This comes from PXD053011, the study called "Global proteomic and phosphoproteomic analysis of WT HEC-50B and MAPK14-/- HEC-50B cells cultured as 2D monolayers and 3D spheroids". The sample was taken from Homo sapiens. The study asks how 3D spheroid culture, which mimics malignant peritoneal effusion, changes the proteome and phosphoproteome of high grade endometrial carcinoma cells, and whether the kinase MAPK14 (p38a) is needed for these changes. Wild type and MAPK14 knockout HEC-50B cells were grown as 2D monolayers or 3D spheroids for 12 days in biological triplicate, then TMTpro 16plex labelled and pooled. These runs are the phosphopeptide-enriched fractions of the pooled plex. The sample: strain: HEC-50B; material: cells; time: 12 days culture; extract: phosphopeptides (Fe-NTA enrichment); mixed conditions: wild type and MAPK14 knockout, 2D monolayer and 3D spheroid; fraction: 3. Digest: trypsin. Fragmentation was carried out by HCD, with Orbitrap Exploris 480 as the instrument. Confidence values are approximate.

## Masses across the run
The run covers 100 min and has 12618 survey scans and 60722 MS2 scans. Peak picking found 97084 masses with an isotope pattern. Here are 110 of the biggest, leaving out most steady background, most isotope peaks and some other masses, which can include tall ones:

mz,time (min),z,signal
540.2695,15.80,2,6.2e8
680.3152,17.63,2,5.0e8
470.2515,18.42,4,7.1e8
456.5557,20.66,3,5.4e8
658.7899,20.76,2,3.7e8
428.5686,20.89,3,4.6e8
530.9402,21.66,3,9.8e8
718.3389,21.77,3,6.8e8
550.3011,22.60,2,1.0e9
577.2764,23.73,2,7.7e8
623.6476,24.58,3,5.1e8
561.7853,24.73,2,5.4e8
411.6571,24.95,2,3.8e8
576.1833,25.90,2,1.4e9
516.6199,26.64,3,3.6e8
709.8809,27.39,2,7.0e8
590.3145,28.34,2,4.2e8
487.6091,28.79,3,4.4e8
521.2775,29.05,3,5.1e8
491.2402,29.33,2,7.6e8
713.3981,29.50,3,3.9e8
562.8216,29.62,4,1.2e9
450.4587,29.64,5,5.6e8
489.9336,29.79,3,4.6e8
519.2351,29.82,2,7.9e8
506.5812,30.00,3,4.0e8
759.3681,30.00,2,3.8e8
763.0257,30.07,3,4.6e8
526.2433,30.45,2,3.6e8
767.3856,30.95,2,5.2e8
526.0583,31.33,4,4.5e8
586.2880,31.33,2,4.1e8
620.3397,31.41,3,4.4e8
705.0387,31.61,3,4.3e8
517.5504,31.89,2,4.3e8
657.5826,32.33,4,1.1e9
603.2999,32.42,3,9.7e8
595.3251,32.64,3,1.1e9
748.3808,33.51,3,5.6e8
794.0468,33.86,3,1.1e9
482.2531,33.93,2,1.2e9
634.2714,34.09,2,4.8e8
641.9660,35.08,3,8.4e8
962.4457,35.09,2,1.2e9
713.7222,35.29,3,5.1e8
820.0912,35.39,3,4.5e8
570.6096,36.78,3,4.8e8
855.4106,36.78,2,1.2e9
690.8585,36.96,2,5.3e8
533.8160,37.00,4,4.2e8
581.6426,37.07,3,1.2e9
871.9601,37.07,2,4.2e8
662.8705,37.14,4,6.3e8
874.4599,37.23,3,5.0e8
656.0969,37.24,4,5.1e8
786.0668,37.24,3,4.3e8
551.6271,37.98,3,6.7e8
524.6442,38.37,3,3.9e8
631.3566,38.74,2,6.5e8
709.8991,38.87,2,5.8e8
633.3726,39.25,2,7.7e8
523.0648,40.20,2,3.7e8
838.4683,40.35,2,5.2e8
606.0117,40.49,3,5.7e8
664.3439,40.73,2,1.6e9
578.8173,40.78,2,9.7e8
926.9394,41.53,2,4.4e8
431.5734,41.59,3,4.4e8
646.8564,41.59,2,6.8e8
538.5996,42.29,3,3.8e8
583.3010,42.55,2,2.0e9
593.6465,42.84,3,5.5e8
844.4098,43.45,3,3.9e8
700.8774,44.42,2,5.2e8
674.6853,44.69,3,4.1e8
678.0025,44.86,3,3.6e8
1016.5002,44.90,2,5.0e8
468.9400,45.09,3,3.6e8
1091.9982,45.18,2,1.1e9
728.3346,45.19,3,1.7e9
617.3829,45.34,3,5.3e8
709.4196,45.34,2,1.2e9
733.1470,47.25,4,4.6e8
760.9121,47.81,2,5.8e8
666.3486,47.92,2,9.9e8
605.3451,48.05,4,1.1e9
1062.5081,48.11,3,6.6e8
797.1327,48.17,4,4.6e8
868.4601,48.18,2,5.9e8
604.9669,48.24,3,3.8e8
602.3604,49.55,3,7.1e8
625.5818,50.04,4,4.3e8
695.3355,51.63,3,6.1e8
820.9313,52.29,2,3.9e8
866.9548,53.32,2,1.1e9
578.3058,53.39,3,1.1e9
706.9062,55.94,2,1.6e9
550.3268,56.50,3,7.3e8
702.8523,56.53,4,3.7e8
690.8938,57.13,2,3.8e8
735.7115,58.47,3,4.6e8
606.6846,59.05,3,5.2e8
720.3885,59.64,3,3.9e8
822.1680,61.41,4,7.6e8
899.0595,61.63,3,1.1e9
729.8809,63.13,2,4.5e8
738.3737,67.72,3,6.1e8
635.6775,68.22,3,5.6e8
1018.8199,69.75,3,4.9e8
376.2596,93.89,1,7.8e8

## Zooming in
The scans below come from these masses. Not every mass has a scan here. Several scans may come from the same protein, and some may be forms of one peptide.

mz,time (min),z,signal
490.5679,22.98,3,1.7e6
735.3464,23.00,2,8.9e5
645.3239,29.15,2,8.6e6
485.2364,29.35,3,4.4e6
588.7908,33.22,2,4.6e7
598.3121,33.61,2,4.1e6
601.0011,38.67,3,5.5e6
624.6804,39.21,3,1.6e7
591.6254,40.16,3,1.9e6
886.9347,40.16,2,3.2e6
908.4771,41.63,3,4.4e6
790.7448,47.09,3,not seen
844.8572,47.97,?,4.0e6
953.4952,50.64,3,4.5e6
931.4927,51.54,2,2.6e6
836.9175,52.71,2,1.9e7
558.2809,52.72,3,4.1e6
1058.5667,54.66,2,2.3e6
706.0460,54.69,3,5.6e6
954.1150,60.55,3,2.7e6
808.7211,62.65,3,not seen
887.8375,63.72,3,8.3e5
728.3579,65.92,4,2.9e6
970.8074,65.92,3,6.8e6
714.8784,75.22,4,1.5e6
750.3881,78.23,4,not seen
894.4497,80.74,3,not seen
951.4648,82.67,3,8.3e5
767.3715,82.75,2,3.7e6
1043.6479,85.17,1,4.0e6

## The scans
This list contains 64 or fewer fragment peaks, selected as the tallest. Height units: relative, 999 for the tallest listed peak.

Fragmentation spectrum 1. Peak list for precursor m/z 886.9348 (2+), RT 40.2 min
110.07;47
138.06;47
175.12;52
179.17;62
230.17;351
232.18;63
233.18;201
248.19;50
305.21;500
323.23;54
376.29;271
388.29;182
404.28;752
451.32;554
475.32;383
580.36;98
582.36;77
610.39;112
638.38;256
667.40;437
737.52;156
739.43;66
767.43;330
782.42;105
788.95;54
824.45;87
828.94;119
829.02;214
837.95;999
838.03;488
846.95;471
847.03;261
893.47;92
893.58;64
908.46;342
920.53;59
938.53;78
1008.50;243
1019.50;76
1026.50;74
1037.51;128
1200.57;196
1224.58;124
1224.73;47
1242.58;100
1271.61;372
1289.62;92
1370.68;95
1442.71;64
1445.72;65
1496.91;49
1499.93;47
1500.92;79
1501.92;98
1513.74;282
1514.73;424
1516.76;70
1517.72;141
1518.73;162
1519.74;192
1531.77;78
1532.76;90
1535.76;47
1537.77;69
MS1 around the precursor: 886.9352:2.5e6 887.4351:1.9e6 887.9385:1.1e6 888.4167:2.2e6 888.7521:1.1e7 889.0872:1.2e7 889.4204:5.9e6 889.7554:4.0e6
Marked peaks: 451.32 is y1+ +K[+304.2071]; 580.36 is y2+ +E; 667.40 is y3+ +S; 782.42 is y4+ +D; 404.28 is b1+ +[+304.2071]-V; 475.32 is b2+ +A; 638.38 is b3+ +Y; 767.43 is b4+ +E; 824.45 is b5+ +G; 908.46 is y6-H3PO4+; 1037.51 is y7-H3PO4+; 1200.57 is y8-H3PO4+; 1271.61 is y9-H3PO4+; 893.47 is b6-H3PO4+; 1008.50 is b7-H3PO4+; 1224.58 is b9-H3PO4+; 376.29 is a1+; 610.39 is a3+; 739.43 is a4+; 837.95 is p-H3PO4++; 305.21 is tag ion
Call: [+304.2071]-VAYEGS[+79.9663]DSEK[+304.2071]
Confidence in the match: 99%
From: Endonuclease III-like protein 1 (NTHL1, P78549)

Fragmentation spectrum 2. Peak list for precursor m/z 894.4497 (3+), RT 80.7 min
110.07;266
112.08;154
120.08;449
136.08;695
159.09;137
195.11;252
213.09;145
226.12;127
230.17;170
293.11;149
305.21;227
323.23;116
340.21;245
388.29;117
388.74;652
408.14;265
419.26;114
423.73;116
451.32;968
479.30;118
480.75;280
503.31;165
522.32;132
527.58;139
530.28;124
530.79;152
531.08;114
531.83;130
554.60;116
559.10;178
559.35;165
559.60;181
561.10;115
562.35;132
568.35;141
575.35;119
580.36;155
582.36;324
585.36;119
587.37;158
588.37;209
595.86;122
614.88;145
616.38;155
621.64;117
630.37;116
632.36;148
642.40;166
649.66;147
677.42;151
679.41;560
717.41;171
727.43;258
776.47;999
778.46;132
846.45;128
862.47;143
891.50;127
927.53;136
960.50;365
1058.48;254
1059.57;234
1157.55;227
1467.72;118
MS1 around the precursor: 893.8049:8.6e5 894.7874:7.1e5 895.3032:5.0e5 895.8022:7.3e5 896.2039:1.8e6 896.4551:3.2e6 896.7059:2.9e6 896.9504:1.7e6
Marked peaks: 451.32 is y1+ +K[+304.2071]; 582.36 is y2+ +M; 679.41 is y3+ +P; 340.21 is y3++; 776.47 is y4+ +P; 388.74 is y4++; 891.50 is y5+ +D; 1058.48 is b6+; 1157.55 is b7+ +V; 588.37 is b3-H3PO4+; 717.41 is b4-H3PO4+; 846.45 is b5-H3PO4+; 960.50 is b6-H3PO4+; 1059.57 is b7-H3PO4+; 195.11 is internal-PP; 213.09 is internal-DP; 293.11 is internal-YE; 408.14 is internal-YED; 136.08 is imm(Y); 305.21 is tag ion
Call: [+304.2071]-TLS[+79.9663]EENVYEDILDPPMK[+304.2071]
Confidence in the match: 85%
Runners-up: [+304.2071]-T[+79.9663]LSEENVYEDILDPPMK[+304.2071], probability 10%
From: DENN domain-containing protein 2A (DENND2A, Q9ULE3)

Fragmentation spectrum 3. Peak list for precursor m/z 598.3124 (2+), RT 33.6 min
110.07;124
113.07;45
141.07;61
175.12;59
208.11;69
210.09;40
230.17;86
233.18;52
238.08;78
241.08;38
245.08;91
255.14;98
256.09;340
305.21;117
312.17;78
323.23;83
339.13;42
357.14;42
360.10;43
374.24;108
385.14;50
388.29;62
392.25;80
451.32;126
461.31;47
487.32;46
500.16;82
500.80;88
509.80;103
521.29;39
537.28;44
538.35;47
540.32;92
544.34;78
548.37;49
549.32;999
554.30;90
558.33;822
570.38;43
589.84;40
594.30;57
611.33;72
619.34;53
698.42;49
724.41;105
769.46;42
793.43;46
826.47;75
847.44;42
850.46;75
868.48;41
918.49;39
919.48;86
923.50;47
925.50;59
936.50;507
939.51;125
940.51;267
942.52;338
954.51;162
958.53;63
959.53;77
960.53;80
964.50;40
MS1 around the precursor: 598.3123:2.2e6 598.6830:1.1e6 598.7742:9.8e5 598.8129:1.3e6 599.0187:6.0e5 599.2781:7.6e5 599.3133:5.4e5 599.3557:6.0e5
Marked peaks: 175.12 is y1+ +R; 554.30 is y6+; 611.33 is y7+ +G; 724.41 is y8+ +L; 255.14 is y2-NH3+; 312.17 is y3-NH3+; 537.28 is y6-NH3+; 594.30 is y7-NH3+; 487.32 is b2-H3PO4+; 544.34 is b3-H3PO4+; 698.42 is b5-H3PO4+; 769.46 is b6-H3PO4+; 826.47 is b7-H3PO4+; 549.32 is p-H3PO4++; 305.21 is tag ion
Call: [+304.2071]-S[+79.9663]LGPGAGPR
Confidence in the match: 99%
From: Endonuclease III-like protein 1 (NTHL1, P78549)

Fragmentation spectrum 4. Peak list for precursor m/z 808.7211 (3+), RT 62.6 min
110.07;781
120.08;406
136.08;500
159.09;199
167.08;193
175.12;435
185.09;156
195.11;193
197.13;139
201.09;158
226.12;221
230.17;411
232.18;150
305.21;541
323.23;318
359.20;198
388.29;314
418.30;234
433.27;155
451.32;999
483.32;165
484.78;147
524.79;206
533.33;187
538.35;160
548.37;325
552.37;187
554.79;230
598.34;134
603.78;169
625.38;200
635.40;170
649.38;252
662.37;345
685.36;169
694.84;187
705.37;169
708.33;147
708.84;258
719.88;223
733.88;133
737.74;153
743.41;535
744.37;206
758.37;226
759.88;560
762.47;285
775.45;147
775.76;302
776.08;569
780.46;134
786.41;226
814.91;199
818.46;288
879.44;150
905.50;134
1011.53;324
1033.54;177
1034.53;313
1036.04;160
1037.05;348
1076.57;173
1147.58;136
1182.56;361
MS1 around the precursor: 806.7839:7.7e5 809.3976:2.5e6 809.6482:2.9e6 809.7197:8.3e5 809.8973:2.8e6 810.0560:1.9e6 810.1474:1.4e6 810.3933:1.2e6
Marked peaks: 451.32 is y1+ +K[+304.2071]; 533.33 is b2+ +[+304.2071]-VE; 662.37 is b3+ +E; 775.45 is b4+ +L; 1033.54 is b6+ +EE; 1147.58 is b7+ +N; 649.38 is y3-H3PO4+; 762.47 is y4-H3PO4+; 733.88 is b10-H3PO4++; 110.07 is imm(H); 305.21 is tag ion
Call: [+304.2071]-VEELEENIS[+79.9663]HLS[+79.9663]EK[+304.2071]
Confidence in the match: 90%
From: Formin-like protein 2 (FMNL2, Q96PY5)

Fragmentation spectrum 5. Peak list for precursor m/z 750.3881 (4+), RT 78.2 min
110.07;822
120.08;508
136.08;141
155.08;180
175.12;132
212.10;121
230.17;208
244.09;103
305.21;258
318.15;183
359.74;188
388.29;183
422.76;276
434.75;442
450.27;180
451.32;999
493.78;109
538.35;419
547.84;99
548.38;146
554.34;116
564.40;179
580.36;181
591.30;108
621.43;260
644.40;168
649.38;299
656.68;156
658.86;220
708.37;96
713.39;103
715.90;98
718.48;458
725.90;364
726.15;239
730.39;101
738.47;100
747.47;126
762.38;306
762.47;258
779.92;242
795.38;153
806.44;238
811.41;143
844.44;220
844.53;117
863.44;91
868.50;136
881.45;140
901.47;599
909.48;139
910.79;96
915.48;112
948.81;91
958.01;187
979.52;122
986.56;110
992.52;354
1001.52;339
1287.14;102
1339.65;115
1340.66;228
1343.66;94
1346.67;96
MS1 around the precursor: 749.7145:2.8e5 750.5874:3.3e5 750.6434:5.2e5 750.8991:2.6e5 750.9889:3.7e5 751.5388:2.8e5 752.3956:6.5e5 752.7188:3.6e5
Marked peaks: 451.32 is y1+ +K[+304.2071]; 580.36 is y2+ +E; 658.86 is b9++; 779.92 is b11++ +LE; 844.44 is b12++ +E; 901.47 is b13++ +N; 958.01 is b14++ +I; 1001.52 is b15++ +S; 649.38 is y3-H3PO4+; 762.47 is y4-H3PO4+; 450.27 is y5-H3PO4++; 986.56 is y6-H3PO4+; 493.78 is y6-H3PO4++; 992.52 is b15-H2O++; 725.90 is p-H3PO4++++; 110.07 is imm(H); 305.21 is tag ion; 726.15 is p-H3PO4++++ isotope
Call: [+304.2071]-NAALERVEELEENISHLS[+79.9663]EK[+304.2071]
Confidence in the match: 95%
From: Formin-like protein 2 (FMNL2, Q96PY5)

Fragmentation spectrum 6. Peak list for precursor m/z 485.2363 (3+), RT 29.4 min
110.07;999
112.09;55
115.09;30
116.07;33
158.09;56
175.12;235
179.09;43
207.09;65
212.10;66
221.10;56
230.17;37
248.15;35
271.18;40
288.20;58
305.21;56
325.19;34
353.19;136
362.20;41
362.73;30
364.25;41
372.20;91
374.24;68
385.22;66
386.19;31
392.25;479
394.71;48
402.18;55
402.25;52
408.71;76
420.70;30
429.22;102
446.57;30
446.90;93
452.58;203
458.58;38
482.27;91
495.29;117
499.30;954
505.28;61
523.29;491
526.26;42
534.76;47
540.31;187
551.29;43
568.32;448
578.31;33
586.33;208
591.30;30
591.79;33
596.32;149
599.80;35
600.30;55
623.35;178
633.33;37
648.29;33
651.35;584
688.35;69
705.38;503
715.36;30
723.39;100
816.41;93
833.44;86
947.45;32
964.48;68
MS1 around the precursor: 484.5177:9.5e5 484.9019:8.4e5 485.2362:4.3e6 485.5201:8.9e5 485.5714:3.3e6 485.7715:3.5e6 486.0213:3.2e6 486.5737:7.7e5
Marked peaks: 175.12 is y1+ +R; 288.20 is y2+ +L; 402.25 is y3+ +N; 499.30 is y4+ +P; 402.18 is y6++ +HS[+79.9663]; 392.25 is b1+ +[+304.2071]-S; 523.29 is b2+ +M; 651.35 is b3+ +Q; 394.71 is b4++ +H; 158.09 is y1-NH3+; 271.18 is y2-NH3+; 385.22 is y3-NH3+; 482.27 is y4-NH3+; 568.32 is y5-H3PO4+; 648.29 is y5-H2O+; 705.38 is y6-H3PO4+; 353.19 is y6-H3PO4++; 833.44 is y7-H3PO4+; 964.48 is y8-H3PO4+; 505.28 is b2-H2O+; 633.33 is b3-H2O+; 386.19 is b4-NH3++; 429.22 is b5-H3PO4++; 534.76 is b7-H3PO4++; 364.25 is a1+; 495.29 is a2+; 623.35 is a3+; 452.58 is p-H3PO4+++; 212.10 is internal-PN; 325.19 is internal-PNL; 110.07 is imm(H); 112.09 is imm(R-NH3); 305.21 is tag ion
Call: [+304.2071]-SMQHS[+79.9663]PNLR
Confidence in the match: 99%
From: Isoform 2 of Nebulette (NEBL, O76041-2) (or a close relative)

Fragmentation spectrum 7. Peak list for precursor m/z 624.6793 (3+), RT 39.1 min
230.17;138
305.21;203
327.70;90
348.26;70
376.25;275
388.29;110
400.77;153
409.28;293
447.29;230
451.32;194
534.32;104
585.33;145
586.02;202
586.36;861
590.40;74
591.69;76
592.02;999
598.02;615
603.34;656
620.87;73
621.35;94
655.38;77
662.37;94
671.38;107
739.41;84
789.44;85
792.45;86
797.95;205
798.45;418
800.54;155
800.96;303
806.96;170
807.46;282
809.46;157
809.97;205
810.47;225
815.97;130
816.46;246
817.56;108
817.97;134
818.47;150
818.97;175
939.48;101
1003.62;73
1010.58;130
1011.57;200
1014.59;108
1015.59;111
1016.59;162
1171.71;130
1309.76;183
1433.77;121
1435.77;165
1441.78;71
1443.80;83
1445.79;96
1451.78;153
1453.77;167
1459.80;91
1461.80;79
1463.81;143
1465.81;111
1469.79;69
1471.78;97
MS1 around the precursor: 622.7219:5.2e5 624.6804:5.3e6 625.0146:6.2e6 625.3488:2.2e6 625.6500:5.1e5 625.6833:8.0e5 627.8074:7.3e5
Marked peaks: 451.32 is y1+ +K[+304.2071]; 817.56 is y4+ +PLR; 409.28 is y4++; 1003.62 is y6+ +GE; 1171.71 is y8+ +PA; 586.36 is y8++; 376.25 is b1+ +[+304.2071]-A; 447.29 is b2+ +A; 534.32 is b3+ +S; 590.40 is y2-NH3+; 800.54 is y4-NH3+; 400.77 is y4-NH3++; 620.87 is y9-H3PO4++; 603.34 is b4-H3PO4+; 662.37 is b11-H3PO4++; 348.26 is a1+; 592.02 is p-H3PO4+++; 305.21 is tag ion
Call: [+304.2071]-AASS[+79.9663]PAGEPLRK[+304.2071]
Confidence in the match: 99%
From: NAD-dependent protein deacetylase sirtuin-1 (SIRT1, Q96EB6)

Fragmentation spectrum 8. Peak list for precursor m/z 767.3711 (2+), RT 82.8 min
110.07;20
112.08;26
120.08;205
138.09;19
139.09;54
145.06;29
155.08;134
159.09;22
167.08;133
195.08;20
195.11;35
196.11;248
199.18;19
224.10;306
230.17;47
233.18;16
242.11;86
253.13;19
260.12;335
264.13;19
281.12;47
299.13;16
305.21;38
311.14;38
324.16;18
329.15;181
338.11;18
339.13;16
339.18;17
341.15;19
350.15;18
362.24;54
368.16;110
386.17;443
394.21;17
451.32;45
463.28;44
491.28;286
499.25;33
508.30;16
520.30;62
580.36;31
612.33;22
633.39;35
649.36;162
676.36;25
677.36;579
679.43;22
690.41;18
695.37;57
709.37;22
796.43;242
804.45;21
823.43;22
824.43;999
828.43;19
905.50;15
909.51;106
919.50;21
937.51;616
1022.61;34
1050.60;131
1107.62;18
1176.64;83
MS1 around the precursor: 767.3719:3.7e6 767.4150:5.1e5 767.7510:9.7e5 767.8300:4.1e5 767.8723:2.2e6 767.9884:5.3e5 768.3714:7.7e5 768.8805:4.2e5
Marked peaks: 260.12 is y3+ +PGS; 362.24 is b1+ +[+304.2071]-G; 491.28 is b2+ +E; 677.36 is b3+ +W; 824.43 is b4+ +F; 937.51 is b5+ +L; 1050.60 is b6+ +L; 1107.62 is b7+ +G; 145.06 is y2-H2O+; 242.11 is y3-H2O+; 329.15 is y4-H3PO4+; 386.17 is y5-H3PO4+; 499.25 is y6-H3PO4+; 612.33 is y7-H3PO4+; 919.50 is b5-H2O+; 1176.64 is b8-H3PO4+; 463.28 is a2+; 649.36 is a3+; 796.43 is a4+; 909.51 is a5+; 1022.61 is a6+; 155.08 is internal-PG; 338.11 is internal-LGS[+79.9663]; 120.08 is imm(F); 159.09 is imm(W); 305.21 is tag ion
Call: [+304.2071]-GEWFLLGS[+79.9663]PGS
Confidence in the match: 99%
From: MMS19 nucleotide excision repair protein homolog (MMS19, Q96T76)

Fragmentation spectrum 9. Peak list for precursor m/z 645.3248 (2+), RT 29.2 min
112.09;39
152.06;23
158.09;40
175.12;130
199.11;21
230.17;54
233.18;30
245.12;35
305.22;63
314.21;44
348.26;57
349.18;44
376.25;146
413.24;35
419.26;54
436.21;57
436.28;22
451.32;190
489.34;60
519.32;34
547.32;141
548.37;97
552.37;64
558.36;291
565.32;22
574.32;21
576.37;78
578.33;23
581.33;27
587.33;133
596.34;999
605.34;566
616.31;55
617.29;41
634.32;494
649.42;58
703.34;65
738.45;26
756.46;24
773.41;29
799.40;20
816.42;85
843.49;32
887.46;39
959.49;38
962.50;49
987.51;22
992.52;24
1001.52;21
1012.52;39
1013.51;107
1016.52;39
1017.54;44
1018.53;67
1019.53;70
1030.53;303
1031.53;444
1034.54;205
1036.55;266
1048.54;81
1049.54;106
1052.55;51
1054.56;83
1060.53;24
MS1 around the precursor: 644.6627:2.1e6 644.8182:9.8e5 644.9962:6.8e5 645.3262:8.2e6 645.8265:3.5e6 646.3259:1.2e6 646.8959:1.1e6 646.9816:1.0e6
Marked peaks: 175.12 is y1+ +R; 349.18 is y3+ +SS; 436.21 is y4+ +S; 634.32 is y6+ +PT; 376.25 is b1+ +[+304.2071]-A; 489.34 is b2+ +I; 158.09 is y1-NH3+; 245.12 is y2-NH3+; 616.31 is y6-H2O+; 617.29 is y6-NH3+; 703.34 is y7-H3PO4+; 816.42 is y8-H3PO4+; 558.36 is b3-H3PO4+; 756.46 is b5-H3PO4+; 843.49 is b6-H3PO4+; 348.26 is a1+; 596.34 is p-H3PO4++; 199.11 is internal-PT; 112.09 is imm(R-NH3); 305.22 is tag ion
Call: [+304.2071]-AIS[+79.9663]PTSSSR
Confidence in the match: 99%
From: Protein unc-13 homolog B (UNC13B, O14795)

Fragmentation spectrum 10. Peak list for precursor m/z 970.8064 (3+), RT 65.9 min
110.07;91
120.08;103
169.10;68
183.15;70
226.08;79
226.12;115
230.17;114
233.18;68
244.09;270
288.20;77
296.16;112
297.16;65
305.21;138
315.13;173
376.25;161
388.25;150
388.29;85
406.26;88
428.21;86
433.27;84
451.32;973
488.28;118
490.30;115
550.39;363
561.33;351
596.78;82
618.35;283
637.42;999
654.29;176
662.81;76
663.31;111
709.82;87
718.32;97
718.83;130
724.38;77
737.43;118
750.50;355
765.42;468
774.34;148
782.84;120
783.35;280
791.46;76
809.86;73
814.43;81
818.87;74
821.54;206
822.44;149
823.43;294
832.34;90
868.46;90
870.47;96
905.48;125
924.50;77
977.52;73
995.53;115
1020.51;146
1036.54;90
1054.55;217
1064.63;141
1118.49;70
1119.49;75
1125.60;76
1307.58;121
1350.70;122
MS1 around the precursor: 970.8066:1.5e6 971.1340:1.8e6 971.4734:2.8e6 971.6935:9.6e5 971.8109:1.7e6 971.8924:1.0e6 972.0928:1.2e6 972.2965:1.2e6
Marked peaks: 451.32 is y1+ +K[+304.2071]; 550.39 is y2+ +V; 637.42 is y3+ +S; 750.50 is y4+ +I; 821.54 is y5+ +A; 1064.63 is y7+ +NE; 868.46 is y13++; 376.25 is b1+ +[+304.2071]-A; 433.27 is b2+ +G; 490.30 is b3+ +G; 561.33 is b4+ +A; 618.35 is b5+ +G; 765.42 is b6+ +F; 822.44 is b7+ +G; 1118.49 is b9+ +T[+79.9663]D; 905.48 is b8-H3PO4+; 1020.51 is b9-H3PO4+; 1307.58 is b12-H3PO4+; 737.43 is a6+; 244.09 is internal-DQ; 315.13 is internal-NEA; 428.21 is internal-EAIN; 120.08 is imm(F); 305.21 is tag ion; 1119.49 is b9+ isotope
Call: [+304.2071]-AGGAGFGT[+79.9663]DGDDQEAINEAISVK[+304.2071]
Confidence in the match: 99%
From: NAD-dependent protein deacetylase sirtuin-1 (SIRT1, Q96EB6)

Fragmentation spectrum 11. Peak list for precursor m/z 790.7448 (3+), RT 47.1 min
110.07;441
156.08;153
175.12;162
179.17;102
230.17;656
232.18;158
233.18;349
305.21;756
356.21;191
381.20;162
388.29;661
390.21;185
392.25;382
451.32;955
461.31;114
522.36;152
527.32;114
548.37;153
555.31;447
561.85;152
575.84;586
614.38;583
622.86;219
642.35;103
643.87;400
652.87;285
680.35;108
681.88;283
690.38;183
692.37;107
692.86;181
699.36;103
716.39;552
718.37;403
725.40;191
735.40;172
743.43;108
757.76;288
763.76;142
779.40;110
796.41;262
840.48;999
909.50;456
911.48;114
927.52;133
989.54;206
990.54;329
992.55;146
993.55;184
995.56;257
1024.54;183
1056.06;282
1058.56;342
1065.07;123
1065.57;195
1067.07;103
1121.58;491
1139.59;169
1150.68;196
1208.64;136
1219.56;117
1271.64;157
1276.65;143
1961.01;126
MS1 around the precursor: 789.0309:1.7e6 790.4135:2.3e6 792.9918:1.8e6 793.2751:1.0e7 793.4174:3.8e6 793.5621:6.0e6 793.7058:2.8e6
Marked peaks: 451.32 is y1+ +K[+304.2071]; 614.38 is y2+ +Y; 743.43 is y3+ +E; 840.48 is y4+ +P; 1219.56 is y7+ +PDS[+79.9663]; 392.25 is b1+ +[+304.2071]-S; 555.31 is b2+ +Y; 718.37 is b3+ +Y; 1150.68 is b4+ +K[+304.2071]; 575.84 is b4++; 681.88 is b6++ +PD; 909.50 is y5-H3PO4+; 1024.54 is y6-H3PO4+; 1121.58 is y7-H3PO4+; 716.39 is b7-H3PO4++; 527.32 is a2+; 690.38 is a3+; 757.76 is p-H3PO4+++; 305.21 is tag ion
Call: [+304.2071]-SYYK[+304.2071]PDS[+79.9663]PEYK[+304.2071] with an M+1 precursor
Confidence in the match: 99%
From: Protein polybromo-1 (PBRM1, Q86U86)

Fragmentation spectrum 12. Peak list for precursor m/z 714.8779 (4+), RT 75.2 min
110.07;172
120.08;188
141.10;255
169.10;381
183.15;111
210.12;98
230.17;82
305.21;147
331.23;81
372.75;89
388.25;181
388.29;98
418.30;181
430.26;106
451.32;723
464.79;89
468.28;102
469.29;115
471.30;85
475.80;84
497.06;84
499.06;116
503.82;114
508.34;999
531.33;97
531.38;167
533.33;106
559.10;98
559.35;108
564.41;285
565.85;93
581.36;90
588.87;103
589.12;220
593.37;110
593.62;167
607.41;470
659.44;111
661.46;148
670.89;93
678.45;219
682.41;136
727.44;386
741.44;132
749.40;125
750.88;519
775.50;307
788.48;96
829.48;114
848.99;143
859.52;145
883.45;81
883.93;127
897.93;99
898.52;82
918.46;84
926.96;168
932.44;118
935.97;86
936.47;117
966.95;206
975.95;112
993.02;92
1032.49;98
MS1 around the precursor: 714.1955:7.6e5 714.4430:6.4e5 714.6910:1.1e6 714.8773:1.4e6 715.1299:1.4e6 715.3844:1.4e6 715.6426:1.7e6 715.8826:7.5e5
Marked peaks: 451.32 is y1+ +K[+304.2071]; 508.34 is y2+ +G; 607.41 is y3+ +V; 678.45 is y4+ +A; 775.50 is y5+ +P; 388.25 is y5++; 468.28 is b1+ +[+304.2071]-Y; 581.36 is b2+ +L; 682.41 is b3+ +T; 829.48 is b4+ +F; 897.93 is b12++; 750.88 is b10-H3PO4++; 932.44 is b13-H2O++; 935.97 is b14-H3PO4++; 975.95 is b14-H2O++; 1032.49 is b15-H2O++; 141.10 is internal-PA-CO; 169.10 is internal-PA; 120.08 is imm(F); 305.21 is tag ion; 936.47 is b14-H3PO4++ isotope
Call: [+304.2071]-YLTFMEERGS[+79.9663]PVSSLPAVGK[+304.2071]
Confidence in the match: 99%
From: AT-rich interactive domain-containing protein 1B (ARID1B, Q8NFD5)

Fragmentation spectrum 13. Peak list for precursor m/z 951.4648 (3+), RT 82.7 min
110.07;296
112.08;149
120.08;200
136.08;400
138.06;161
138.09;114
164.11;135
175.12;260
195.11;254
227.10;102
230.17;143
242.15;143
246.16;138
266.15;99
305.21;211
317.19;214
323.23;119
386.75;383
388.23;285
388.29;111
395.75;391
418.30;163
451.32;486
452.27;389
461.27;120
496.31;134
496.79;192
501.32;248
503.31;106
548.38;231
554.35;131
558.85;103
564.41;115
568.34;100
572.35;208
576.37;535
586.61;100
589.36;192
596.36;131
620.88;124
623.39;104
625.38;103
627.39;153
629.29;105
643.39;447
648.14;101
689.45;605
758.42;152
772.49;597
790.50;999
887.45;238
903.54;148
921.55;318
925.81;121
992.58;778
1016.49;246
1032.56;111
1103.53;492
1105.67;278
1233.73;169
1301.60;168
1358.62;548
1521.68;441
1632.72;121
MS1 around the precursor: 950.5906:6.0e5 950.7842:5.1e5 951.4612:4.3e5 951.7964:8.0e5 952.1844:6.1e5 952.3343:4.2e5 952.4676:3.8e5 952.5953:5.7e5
Marked peaks: 175.12 is y1+ +R; 246.16 is y2+ +A; 317.19 is y3+ +A; 388.23 is y4+ +A; 501.32 is y5+ +L; 572.35 is y6+ +A; 643.39 is y7+ +A; 758.42 is y8+ +D; 887.45 is y9+ +E; 1016.49 is y10+ +E; 1103.53 is y11+ +S; 418.30 is b1+ +[+304.2071]-L; 576.37 is b3+ +SA; 689.45 is b4+ +I; 790.50 is b5+ +T; 921.55 is b6+ +M; 992.58 is b7+ +A; 1105.67 is b8+ +L; 1233.73 is b9+ +Q; 1301.60 is y13-H3PO4+; 1358.62 is y14-H3PO4+; 1521.68 is y15-H3PO4+; 772.49 is b5-H2O+; 903.54 is b6-H2O+; 548.38 is a3+; 242.15 is internal-LQ; 136.08 is imm(Y); 305.21 is tag ion
Call: [+304.2071]-LSAITMALQYGS[+79.9663]ESEEDAALAAAR
Confidence in the match: 95%
From: Protein polybromo-1 (PBRM1, Q86U86)

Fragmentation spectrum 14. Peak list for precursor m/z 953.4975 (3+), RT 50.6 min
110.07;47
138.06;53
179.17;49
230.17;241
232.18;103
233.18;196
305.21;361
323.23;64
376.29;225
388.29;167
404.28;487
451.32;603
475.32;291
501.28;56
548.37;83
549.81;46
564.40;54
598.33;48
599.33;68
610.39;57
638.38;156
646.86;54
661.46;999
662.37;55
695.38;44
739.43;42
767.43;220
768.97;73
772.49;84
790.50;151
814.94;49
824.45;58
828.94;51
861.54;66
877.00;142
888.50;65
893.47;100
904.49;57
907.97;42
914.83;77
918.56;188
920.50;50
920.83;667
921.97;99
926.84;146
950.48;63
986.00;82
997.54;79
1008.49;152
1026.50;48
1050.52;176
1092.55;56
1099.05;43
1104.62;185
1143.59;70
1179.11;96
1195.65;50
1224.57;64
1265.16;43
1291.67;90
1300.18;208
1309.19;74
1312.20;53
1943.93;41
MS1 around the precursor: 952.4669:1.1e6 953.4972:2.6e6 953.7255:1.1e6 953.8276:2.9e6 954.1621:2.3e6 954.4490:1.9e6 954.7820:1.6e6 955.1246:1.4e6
Relative to scan 1, the neutral mass is about 1085.62 Da heavier. The peaks in common include scan 1's b1+, b2+, b3+, b4+, b5+ and y1+.
Marked peaks: 451.32 is y1+ +K[+304.2071]; 564.40 is y2+ +L; 661.46 is y3+ +P; 790.50 is y4+ +E; 861.54 is y5+ +A; 918.56 is y6+ +G; 1104.62 is y8+ +GE; 768.97 is y9++ +K[+304.2071]; 877.00 is y11++ +SE; 404.28 is b1+ +[+304.2071]-V; 475.32 is b2+ +A; 638.38 is b3+ +Y; 767.43 is b4+ +E; 824.45 is b5+ +G; 772.49 is y4-H2O+; 997.54 is y14-H3PO4++; 1143.59 is y16-H3PO4++; 1179.11 is y17-H3PO4++; 893.47 is b6-H3PO4+; 1008.49 is b7-H3PO4+; 1224.57 is b9-H3PO4+; 828.94 is b10-H3PO4++; 921.97 is b12-H3PO4++; 950.48 is b13-H3PO4++; 986.00 is b14-H3PO4++; 1050.52 is b15-H3PO4++; 1099.05 is b16-H3PO4++; 376.29 is a1+; 610.39 is a3+; 739.43 is a4+; 920.83 is p-H3PO4+++; 305.21 is tag ion
Call: [+304.2071]-VAYEGS[+79.9663]DSEK[+304.2071]GEGAEPLK[+304.2071]
Confidence in the match: 75%
Runners-up: [+304.2071]-VAYEGSDS[+79.9663]EK[+304.2071]GEGAEPLK[+304.2071], probability 25%
From: Endonuclease III-like protein 1 (NTHL1, P78549)

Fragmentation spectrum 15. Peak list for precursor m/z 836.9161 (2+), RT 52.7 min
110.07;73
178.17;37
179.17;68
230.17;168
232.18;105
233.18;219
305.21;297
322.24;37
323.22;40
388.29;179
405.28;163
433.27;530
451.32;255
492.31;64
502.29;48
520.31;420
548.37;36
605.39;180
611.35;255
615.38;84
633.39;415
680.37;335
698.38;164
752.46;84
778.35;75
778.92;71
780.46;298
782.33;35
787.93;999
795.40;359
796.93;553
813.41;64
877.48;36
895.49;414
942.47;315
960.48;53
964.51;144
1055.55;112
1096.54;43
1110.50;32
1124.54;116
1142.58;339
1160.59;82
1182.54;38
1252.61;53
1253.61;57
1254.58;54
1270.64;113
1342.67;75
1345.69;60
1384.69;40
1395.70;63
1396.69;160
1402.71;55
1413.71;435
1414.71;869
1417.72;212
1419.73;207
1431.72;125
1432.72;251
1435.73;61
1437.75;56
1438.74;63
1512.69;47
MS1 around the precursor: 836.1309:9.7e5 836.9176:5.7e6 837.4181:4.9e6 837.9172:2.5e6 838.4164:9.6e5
Marked peaks: 451.32 is y1+ +K[+304.2071]; 611.35 is y2+ +C[+57.0215]; 778.35 is y3+ +S[+79.9663]; 433.27 is b1+ +[+304.2071]-Q; 520.31 is b2+ +S; 633.39 is b3+ +L; 780.46 is b4+ +F; 895.49 is b5+ +D; 680.37 is y3-H3PO4+; 795.40 is y4-H3PO4+; 942.47 is y5-H3PO4+; 1055.55 is y6-H3PO4+; 1142.58 is y7-H3PO4+; 502.29 is b2-H2O+; 615.38 is b3-H2O+; 877.48 is b5-H2O+; 964.51 is b6-H3PO4+; 1124.54 is b7-H3PO4+; 405.28 is a1+; 492.31 is a2+; 605.39 is a3+; 752.46 is a4+; 787.93 is p-H3PO4++; 305.21 is tag ion
Call: [+304.2071]-QSLFDS[+79.9663]C[+57.0215]K[+304.2071]
Confidence in the match: 99%
From: Solute carrier family 15 member 4 (SLC15A4, Q8N697)

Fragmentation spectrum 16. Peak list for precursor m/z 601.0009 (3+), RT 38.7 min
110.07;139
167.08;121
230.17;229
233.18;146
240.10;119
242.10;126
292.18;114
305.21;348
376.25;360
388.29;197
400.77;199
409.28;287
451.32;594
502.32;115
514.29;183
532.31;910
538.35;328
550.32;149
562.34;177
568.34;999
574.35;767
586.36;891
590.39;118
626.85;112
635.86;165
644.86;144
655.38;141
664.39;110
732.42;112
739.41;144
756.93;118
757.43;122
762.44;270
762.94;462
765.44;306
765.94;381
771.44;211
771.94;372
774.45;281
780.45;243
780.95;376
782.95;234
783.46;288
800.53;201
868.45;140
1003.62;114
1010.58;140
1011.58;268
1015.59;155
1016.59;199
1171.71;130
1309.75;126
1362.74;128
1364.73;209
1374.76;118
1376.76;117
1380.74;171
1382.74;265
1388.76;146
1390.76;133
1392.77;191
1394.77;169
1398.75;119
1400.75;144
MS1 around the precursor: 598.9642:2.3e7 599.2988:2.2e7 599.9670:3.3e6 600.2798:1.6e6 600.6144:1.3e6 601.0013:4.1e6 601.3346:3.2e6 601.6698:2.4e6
Against scan 7, this peptide measures about 71.04 Da lighter. Recurring here: that scan's b1+, y1+, y4++, y6+, y8+ and y8++.
Marked peaks: 451.32 is y1+ +K[+304.2071]; 409.28 is y4++ +PLR; 1003.62 is y6+ +GE; 502.32 is y6++; 1171.71 is y8+ +PA; 586.36 is y8++; 376.25 is b1+ +[+304.2071]-A; 590.39 is y2-NH3+; 800.53 is y4-NH3+; 400.77 is y4-NH3++; 664.39 is y10-H3PO4++; 532.31 is b3-H3PO4+; 626.85 is b10-H3PO4++; 568.34 is p-H3PO4+++; 305.21 is tag ion
Call: [+304.2071]-ASS[+79.9663]PAGEPLRK[+304.2071]
Confidence in the match: 95%
From: NAD-dependent protein deacetylase sirtuin-1 (SIRT1, Q96EB6)

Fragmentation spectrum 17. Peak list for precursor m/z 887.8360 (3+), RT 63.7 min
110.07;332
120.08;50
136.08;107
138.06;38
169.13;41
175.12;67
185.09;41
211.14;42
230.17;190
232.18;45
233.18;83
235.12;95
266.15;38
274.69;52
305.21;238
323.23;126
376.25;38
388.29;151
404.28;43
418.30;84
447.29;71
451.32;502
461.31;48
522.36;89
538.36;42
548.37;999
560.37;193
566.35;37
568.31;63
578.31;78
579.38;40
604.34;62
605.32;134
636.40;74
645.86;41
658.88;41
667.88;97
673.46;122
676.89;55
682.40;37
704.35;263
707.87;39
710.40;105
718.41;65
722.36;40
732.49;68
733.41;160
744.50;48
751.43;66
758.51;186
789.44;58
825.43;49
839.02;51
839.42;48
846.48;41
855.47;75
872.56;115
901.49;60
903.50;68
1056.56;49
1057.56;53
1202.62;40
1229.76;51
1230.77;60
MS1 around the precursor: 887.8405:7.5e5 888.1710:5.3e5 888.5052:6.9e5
Marked peaks: 451.32 is y1+ +K[+304.2071]; 548.37 is y2+ +P; 274.69 is y2++; 758.51 is y4+ +PL; 872.56 is y5+ +N; 1229.76 is y8+ +PFI; 578.31 is b3+ +[+304.2071]-GSE; 722.36 is b5+ +GS; 1057.56 is b14++; 704.35 is b5-H2O+; 667.88 is b8-H3PO4++; 707.87 is b8-H2O++; 846.48 is b11-H3PO4++; 903.50 is b12-H3PO4++; 185.09 is internal-SP; 211.14 is internal-PL; 120.08 is imm(F); 305.21 is tag ion; 1230.77 is y8+ isotope
Call: [+304.2071]-GSEGSPT[+79.9663]K[+304.2071]PFINPLPK[+304.2071]
Confidence in the match: 45%
Runners-up: [+304.2071]-GSEGS[+79.9663]PTK[+304.2071]PFINPLPK[+304.2071], probability 35%
From: DENN domain-containing protein 2A (DENND2A, Q9ULE3), if the peptide is right

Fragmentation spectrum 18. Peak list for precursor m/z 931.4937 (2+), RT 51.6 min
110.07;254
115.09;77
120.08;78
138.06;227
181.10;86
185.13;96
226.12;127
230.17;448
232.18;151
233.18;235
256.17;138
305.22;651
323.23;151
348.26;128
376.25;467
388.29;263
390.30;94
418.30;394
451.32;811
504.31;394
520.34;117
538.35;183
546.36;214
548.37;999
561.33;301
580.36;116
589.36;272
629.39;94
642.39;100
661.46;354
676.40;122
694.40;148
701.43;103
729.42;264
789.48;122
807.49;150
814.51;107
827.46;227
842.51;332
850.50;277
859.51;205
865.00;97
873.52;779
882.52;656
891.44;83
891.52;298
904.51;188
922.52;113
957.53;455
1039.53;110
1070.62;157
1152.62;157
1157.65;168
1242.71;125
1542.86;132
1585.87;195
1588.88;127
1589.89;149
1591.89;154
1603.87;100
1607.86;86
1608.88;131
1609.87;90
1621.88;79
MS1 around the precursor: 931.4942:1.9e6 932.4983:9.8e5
Marked peaks: 451.32 is y1+ +K[+304.2071]; 538.35 is y2+ +S; 376.25 is b1+ +[+304.2071]-A; 504.31 is b2+ +Q; 561.33 is b3+ +G; 729.42 is b5+ +PA; 842.51 is b6+ +I; 957.53 is b7+ +D; 1070.62 is b8+ +L; 1157.65 is b9+ +S; 520.34 is y2-H2O+; 694.40 is y4-H3PO4+; 807.49 is y5-H3PO4+; 922.52 is y6-H3PO4+; 348.26 is a1+; 701.43 is a5+; 814.51 is a6+; 882.52 is p-H3PO4++; 226.12 is internal-GPA; 305.22 is tag ion
Call: [+304.2071]-AQGPAIDLSS[+79.9663]SK[+304.2071]
Confidence in the match: 75%
Runners-up: [+304.2071]-AQGPAIDLSSS[+79.9663]K[+304.2071], probability 10%; [+304.2071]-AQGPAIDLS[+79.9663]SSK[+304.2071], probability 5%
From: Formin-like protein 2 (FMNL2, Q96PY5)

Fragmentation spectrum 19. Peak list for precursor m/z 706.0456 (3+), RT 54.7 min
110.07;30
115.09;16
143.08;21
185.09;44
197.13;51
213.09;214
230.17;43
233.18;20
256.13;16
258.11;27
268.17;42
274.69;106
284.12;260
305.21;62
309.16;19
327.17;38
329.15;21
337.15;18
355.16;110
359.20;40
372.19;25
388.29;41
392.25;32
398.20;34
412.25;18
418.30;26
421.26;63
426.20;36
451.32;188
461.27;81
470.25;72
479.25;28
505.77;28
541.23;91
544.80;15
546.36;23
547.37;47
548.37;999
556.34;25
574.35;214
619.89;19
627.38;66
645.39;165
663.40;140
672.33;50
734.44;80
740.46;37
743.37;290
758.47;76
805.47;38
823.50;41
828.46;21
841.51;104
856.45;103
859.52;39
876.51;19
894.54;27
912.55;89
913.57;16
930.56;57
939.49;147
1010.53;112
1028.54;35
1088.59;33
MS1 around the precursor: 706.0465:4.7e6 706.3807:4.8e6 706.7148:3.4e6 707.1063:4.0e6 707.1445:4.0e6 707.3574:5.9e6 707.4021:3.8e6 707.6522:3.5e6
Marked peaks: 451.32 is y1+ +K[+304.2071]; 548.37 is y2+ +P; 274.69 is y2++; 663.40 is y3+ +D; 734.44 is y4+ +A; 805.47 is y5+ +A; 876.51 is y6+ +A; 1088.59 is y8+ +PD; 544.80 is y8++; 392.25 is b1+ +[+304.2071]-S; 672.33 is b3+ +S[+79.9663]I; 743.37 is b4+ +A; 856.45 is b5+ +L; 1028.54 is b7+ +TA; 461.27 is b2-H3PO4+; 574.35 is b3-H3PO4+; 645.39 is b4-H3PO4+; 758.47 is b5-H3PO4+; 859.52 is b6-H3PO4+; 939.49 is b6-H2O+; 930.56 is b7-H3PO4+; 1010.53 is b7-H2O+; 828.46 is a5+; 115.09 is internal-AA-CO; 143.08 is internal-AA; 185.09 is internal-PD-CO; 213.09 is internal-PD; 258.11 is internal-DAA; 284.12 is internal-APD; 329.15 is internal-DAAA; 355.16 is internal-APDA; 426.20 is internal-PDAAA; 541.23 is internal-PDAAAD; 305.21 is tag ion
Call: [+304.2071]-SS[+79.9663]IALTAPDAAADPK[+304.2071]
Confidence in the match: 95%
From: AT-rich interactive domain-containing protein 1B (ARID1B, Q8NFD5)

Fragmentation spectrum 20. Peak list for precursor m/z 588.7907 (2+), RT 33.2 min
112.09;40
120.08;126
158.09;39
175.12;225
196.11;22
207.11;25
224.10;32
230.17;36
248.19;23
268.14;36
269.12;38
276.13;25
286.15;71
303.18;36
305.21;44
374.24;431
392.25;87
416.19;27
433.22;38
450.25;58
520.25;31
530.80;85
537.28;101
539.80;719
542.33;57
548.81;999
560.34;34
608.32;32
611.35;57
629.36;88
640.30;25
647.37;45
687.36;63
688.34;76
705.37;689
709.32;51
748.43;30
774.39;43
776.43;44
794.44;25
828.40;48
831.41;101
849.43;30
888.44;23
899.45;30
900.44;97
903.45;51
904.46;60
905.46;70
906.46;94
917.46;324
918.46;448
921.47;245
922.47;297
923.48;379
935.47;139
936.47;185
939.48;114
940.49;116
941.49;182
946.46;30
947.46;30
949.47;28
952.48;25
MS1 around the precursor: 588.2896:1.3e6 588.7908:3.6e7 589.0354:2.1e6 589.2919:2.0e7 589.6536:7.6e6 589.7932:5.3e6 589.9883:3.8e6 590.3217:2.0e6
Marked peaks: 175.12 is y1+ +R; 303.18 is y2+ +Q; 450.25 is y3+ +F; 537.28 is y4+ +S; 608.32 is y5+ +A; 705.37 is y6+ +P; 640.30 is b3+ +[+304.2071]-S[+79.9663]PA; 158.09 is y1-NH3+; 286.15 is y2-NH3+; 433.22 is y3-NH3+; 520.25 is y4-NH3+; 687.36 is y6-H2O+; 688.34 is y6-NH3+; 542.33 is b3-H3PO4+; 629.36 is b4-H3PO4+; 709.32 is b4-H2O+; 776.43 is b5-H3PO4+; 539.80 is p-H3PO4++; 112.09 is imm(R-NH3); 120.08 is imm(F); 305.21 is tag ion
Call: [+304.2071]-S[+79.9663]PASFQR
Confidence in the match: 99%
From: AT-rich interactive domain-containing protein 1B (ARID1B, Q8NFD5)

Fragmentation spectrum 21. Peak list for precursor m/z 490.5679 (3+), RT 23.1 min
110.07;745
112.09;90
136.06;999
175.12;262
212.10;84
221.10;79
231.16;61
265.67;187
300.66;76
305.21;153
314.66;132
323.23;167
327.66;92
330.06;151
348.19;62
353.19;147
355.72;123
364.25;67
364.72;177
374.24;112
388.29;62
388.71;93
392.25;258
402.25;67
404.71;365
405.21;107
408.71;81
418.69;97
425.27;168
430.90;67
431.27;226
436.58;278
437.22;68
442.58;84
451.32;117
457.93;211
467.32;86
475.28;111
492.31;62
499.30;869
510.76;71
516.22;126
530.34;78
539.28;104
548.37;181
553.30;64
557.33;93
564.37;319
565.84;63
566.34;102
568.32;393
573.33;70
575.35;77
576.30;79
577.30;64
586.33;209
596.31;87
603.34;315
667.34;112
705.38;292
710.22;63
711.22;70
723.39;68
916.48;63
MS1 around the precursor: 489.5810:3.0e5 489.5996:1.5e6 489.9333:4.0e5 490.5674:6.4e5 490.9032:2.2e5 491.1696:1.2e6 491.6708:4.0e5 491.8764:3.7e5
Relative to scan 6, this peptide measures about 15.99 Da heavier. Recurring here: that scan's b1+, y1+, y3+ and y4+. Moved by the same mass: scan 6's b2+ to 539.28, b3+ to 667.34.
Marked peaks: 175.12 is y1+ +R; 402.25 is y3+ +NL; 499.30 is y4+ +P; 392.25 is b1+ +[+304.2071]-S; 539.28 is b2+ +M[+15.9949]; 667.34 is b3+ +Q; 568.32 is y5-H3PO4+; 705.38 is y6-H3PO4+; 353.19 is y6-H3PO4++; 475.28 is b2-CH4SO+; 603.34 is b3-CH4SO+; 437.22 is b5-H3PO4++; 364.25 is a1+; 110.07 is imm(H); 112.09 is imm(R-NH3); 305.21 is tag ion
Call: [+304.2071]-SM[+15.9949]QHS[+79.9663]PNLR
Confidence in the match: 99%
From: Isoform 2 of Nebulette (NEBL, O76041-2) (or a close relative)

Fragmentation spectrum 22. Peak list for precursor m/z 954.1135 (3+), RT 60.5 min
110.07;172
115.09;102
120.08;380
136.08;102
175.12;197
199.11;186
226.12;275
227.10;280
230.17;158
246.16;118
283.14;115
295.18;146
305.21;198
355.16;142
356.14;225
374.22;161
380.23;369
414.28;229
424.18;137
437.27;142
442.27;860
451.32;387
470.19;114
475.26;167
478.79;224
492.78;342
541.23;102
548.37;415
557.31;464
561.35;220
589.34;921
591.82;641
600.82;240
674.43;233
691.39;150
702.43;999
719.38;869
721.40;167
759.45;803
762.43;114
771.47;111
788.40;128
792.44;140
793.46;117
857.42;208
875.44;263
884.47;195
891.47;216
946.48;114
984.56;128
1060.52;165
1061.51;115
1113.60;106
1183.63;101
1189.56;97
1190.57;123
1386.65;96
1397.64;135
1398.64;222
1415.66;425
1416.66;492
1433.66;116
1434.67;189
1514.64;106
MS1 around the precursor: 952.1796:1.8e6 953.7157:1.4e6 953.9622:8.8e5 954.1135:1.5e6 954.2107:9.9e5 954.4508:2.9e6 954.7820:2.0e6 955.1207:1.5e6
Marked peaks: 175.12 is y1+ +R; 246.16 is y2+ +A; 374.22 is y3+ +Q; 475.26 is y4+ +T; 719.38 is y6+ +PF; 442.27 is b1+ +[+304.2071]-H; 589.34 is b2+ +F; 295.18 is b2++; 702.43 is b3+ +L; 759.45 is b4+ +G; 380.23 is b4++; 984.56 is b6+ +PQ; 492.78 is b6++; 1113.60 is b7+ +E; 557.31 is b7++; 600.82 is b8++ +S; 788.40 is y7-H3PO4+; 875.44 is y8-H3PO4+; 946.48 is y9-H3PO4+; 1060.52 is y10-H3PO4+; 1189.56 is y11-H3PO4+; 1415.66 is y13-H3PO4+; 591.82 is b8-H2O++; 414.28 is a1+; 561.35 is a2+; 674.43 is a3+; 199.11 is internal-PE-CO; 226.12 is internal-PQ; 227.10 is internal-PE; 283.14 is internal-GPQ; 355.16 is internal-PQE; 356.14 is internal-PEE; 470.19 is internal-PEEN; 541.23 is internal-PEENA; 110.07 is imm(H); 120.08 is imm(F); 305.21 is tag ion; 1190.57 is y11-H3PO4+ isotope; 1416.66 is y13-H3PO4+ isotope
Call: [+304.2071]-HFLGPQESFPEENASS[+79.9663]PFTQAR
Confidence in the match: 95%
From: Protein unc-13 homolog B (UNC13B, O14795)

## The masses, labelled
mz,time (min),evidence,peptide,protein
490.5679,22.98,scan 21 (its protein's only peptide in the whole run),[+304.2071]-SM[+15.9949]QHS[+79.9663]PNLR,NEBL (or a close relative) (rests on one peptide)
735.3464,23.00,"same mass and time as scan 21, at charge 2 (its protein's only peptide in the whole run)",[+304.2071]-SM[+15.9949]QHS[+79.9663]PNLR,NEBL (or a close relative) (rests on one peptide)
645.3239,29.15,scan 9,[+304.2071]-AIS[+79.9663]PTSSSR,UNC13B
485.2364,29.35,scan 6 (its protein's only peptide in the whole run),[+304.2071]-SMQHS[+79.9663]PNLR,NEBL (or a close relative) (rests on one peptide)
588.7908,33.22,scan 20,[+304.2071]-S[+79.9663]PASFQR,ARID1B
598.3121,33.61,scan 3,[+304.2071]-S[+79.9663]LGPGAGPR,NTHL1
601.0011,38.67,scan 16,[+304.2071]-ASS[+79.9663]PAGEPLRK[+304.2071],SIRT1
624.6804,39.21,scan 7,[+304.2071]-AASS[+79.9663]PAGEPLRK[+304.2071],SIRT1
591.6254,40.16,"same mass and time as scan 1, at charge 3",[+304.2071]-VAYEGS[+79.9663]DSEK[+304.2071],NTHL1
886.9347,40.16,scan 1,[+304.2071]-VAYEGS[+79.9663]DSEK[+304.2071],NTHL1
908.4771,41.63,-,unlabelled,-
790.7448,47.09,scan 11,[+304.2071]-SYYK[+304.2071]PDS[+79.9663]PEYK[+304.2071] with an M+1 precursor,PBRM1
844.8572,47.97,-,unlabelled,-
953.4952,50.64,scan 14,[+304.2071]-VAYEGS[+79.9663]DSEK[+304.2071]GEGAEPLK[+304.2071] (site uncertain),NTHL1
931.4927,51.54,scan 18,[+304.2071]-AQGPAIDLSS[+79.9663]SK[+304.2071] (site uncertain),FMNL2
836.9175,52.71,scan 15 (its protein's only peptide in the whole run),[+304.2071]-QSLFDS[+79.9663]C[+57.0215]K[+304.2071],SLC15A4 (rests on one peptide)
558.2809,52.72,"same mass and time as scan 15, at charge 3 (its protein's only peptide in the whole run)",[+304.2071]-QSLFDS[+79.9663]C[+57.0215]K[+304.2071],SLC15A4 (rests on one peptide)
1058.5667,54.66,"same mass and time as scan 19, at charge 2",[+304.2071]-SS[+79.9663]IALTAPDAAADPK[+304.2071],ARID1B
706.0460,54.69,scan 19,[+304.2071]-SS[+79.9663]IALTAPDAAADPK[+304.2071],ARID1B
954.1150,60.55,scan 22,[+304.2071]-HFLGPQESFPEENASS[+79.9663]PFTQAR,UNC13B
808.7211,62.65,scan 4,[+304.2071]-VEELEENIS[+79.9663]HLS[+79.9663]EK[+304.2071],FMNL2
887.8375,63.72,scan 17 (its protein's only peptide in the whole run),[+304.2071]-GSEGSPT[+79.9663]K[+304.2071]PFINPLPK[+304.2071] (only a guess),"DENND2A, if the peptide is right (rests on one peptide)"
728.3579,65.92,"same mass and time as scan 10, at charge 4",[+304.2071]-AGGAGFGT[+79.9663]DGDDQEAINEAISVK[+304.2071],SIRT1
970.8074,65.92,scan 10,[+304.2071]-AGGAGFGT[+79.9663]DGDDQEAINEAISVK[+304.2071],SIRT1
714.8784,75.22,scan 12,[+304.2071]-YLTFMEERGS[+79.9663]PVSSLPAVGK[+304.2071],ARID1B
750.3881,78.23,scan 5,[+304.2071]-NAALERVEELEENISHLS[+79.9663]EK[+304.2071],FMNL2
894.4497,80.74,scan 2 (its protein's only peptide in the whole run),[+304.2071]-TLS[+79.9663]EENVYEDILDPPMK[+304.2071] (site uncertain),DENND2A (rests on one peptide)
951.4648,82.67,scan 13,[+304.2071]-LSAITMALQYGS[+79.9663]ESEEDAALAAAR,PBRM1
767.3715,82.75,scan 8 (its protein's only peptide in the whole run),[+304.2071]-GEWFLLGS[+79.9663]PGS,MMS19 (rests on one peptide)
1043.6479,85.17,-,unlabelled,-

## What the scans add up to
- Scans 1, 3 and 14: 3 peptides of Endonuclease III-like protein 1 (NTHL1, P78549). These scans cover residues 14-22 and 58-75 of its 304 residues.
- Scans 4, 5 and 18: 3 peptides of Formin-like protein 2 (FMNL2, Q96PY5). These scans cover residues 389-408 and 669-680 of its 1086 residues.
- Scans 7, 10 and 16: 3 peptides of NAD-dependent protein deacetylase sirtuin-1 (SIRT1, Q96EB6). These scans cover residues 24-35 and 712-734 of its 747 residues.
- Scans 9 and 22: 2 peptides of Protein unc-13 homolog B (UNC13B, O14795). These scans cover residues 252-260 and 352-373 of its 1591 residues.
- Scans 11 and 13: 2 peptides of Protein polybromo-1 (PBRM1, Q86U86). These scans cover residues 125-135 and 342-365 of its 1689 residues.
- Scans 12, 19 and 20: 3 peptides of AT-rich interactive domain-containing protein 1B (ARID1B, Q8NFD5). These scans cover residues 1146-1165, 1625-1631 and 1831-1845 of its 2319 residues.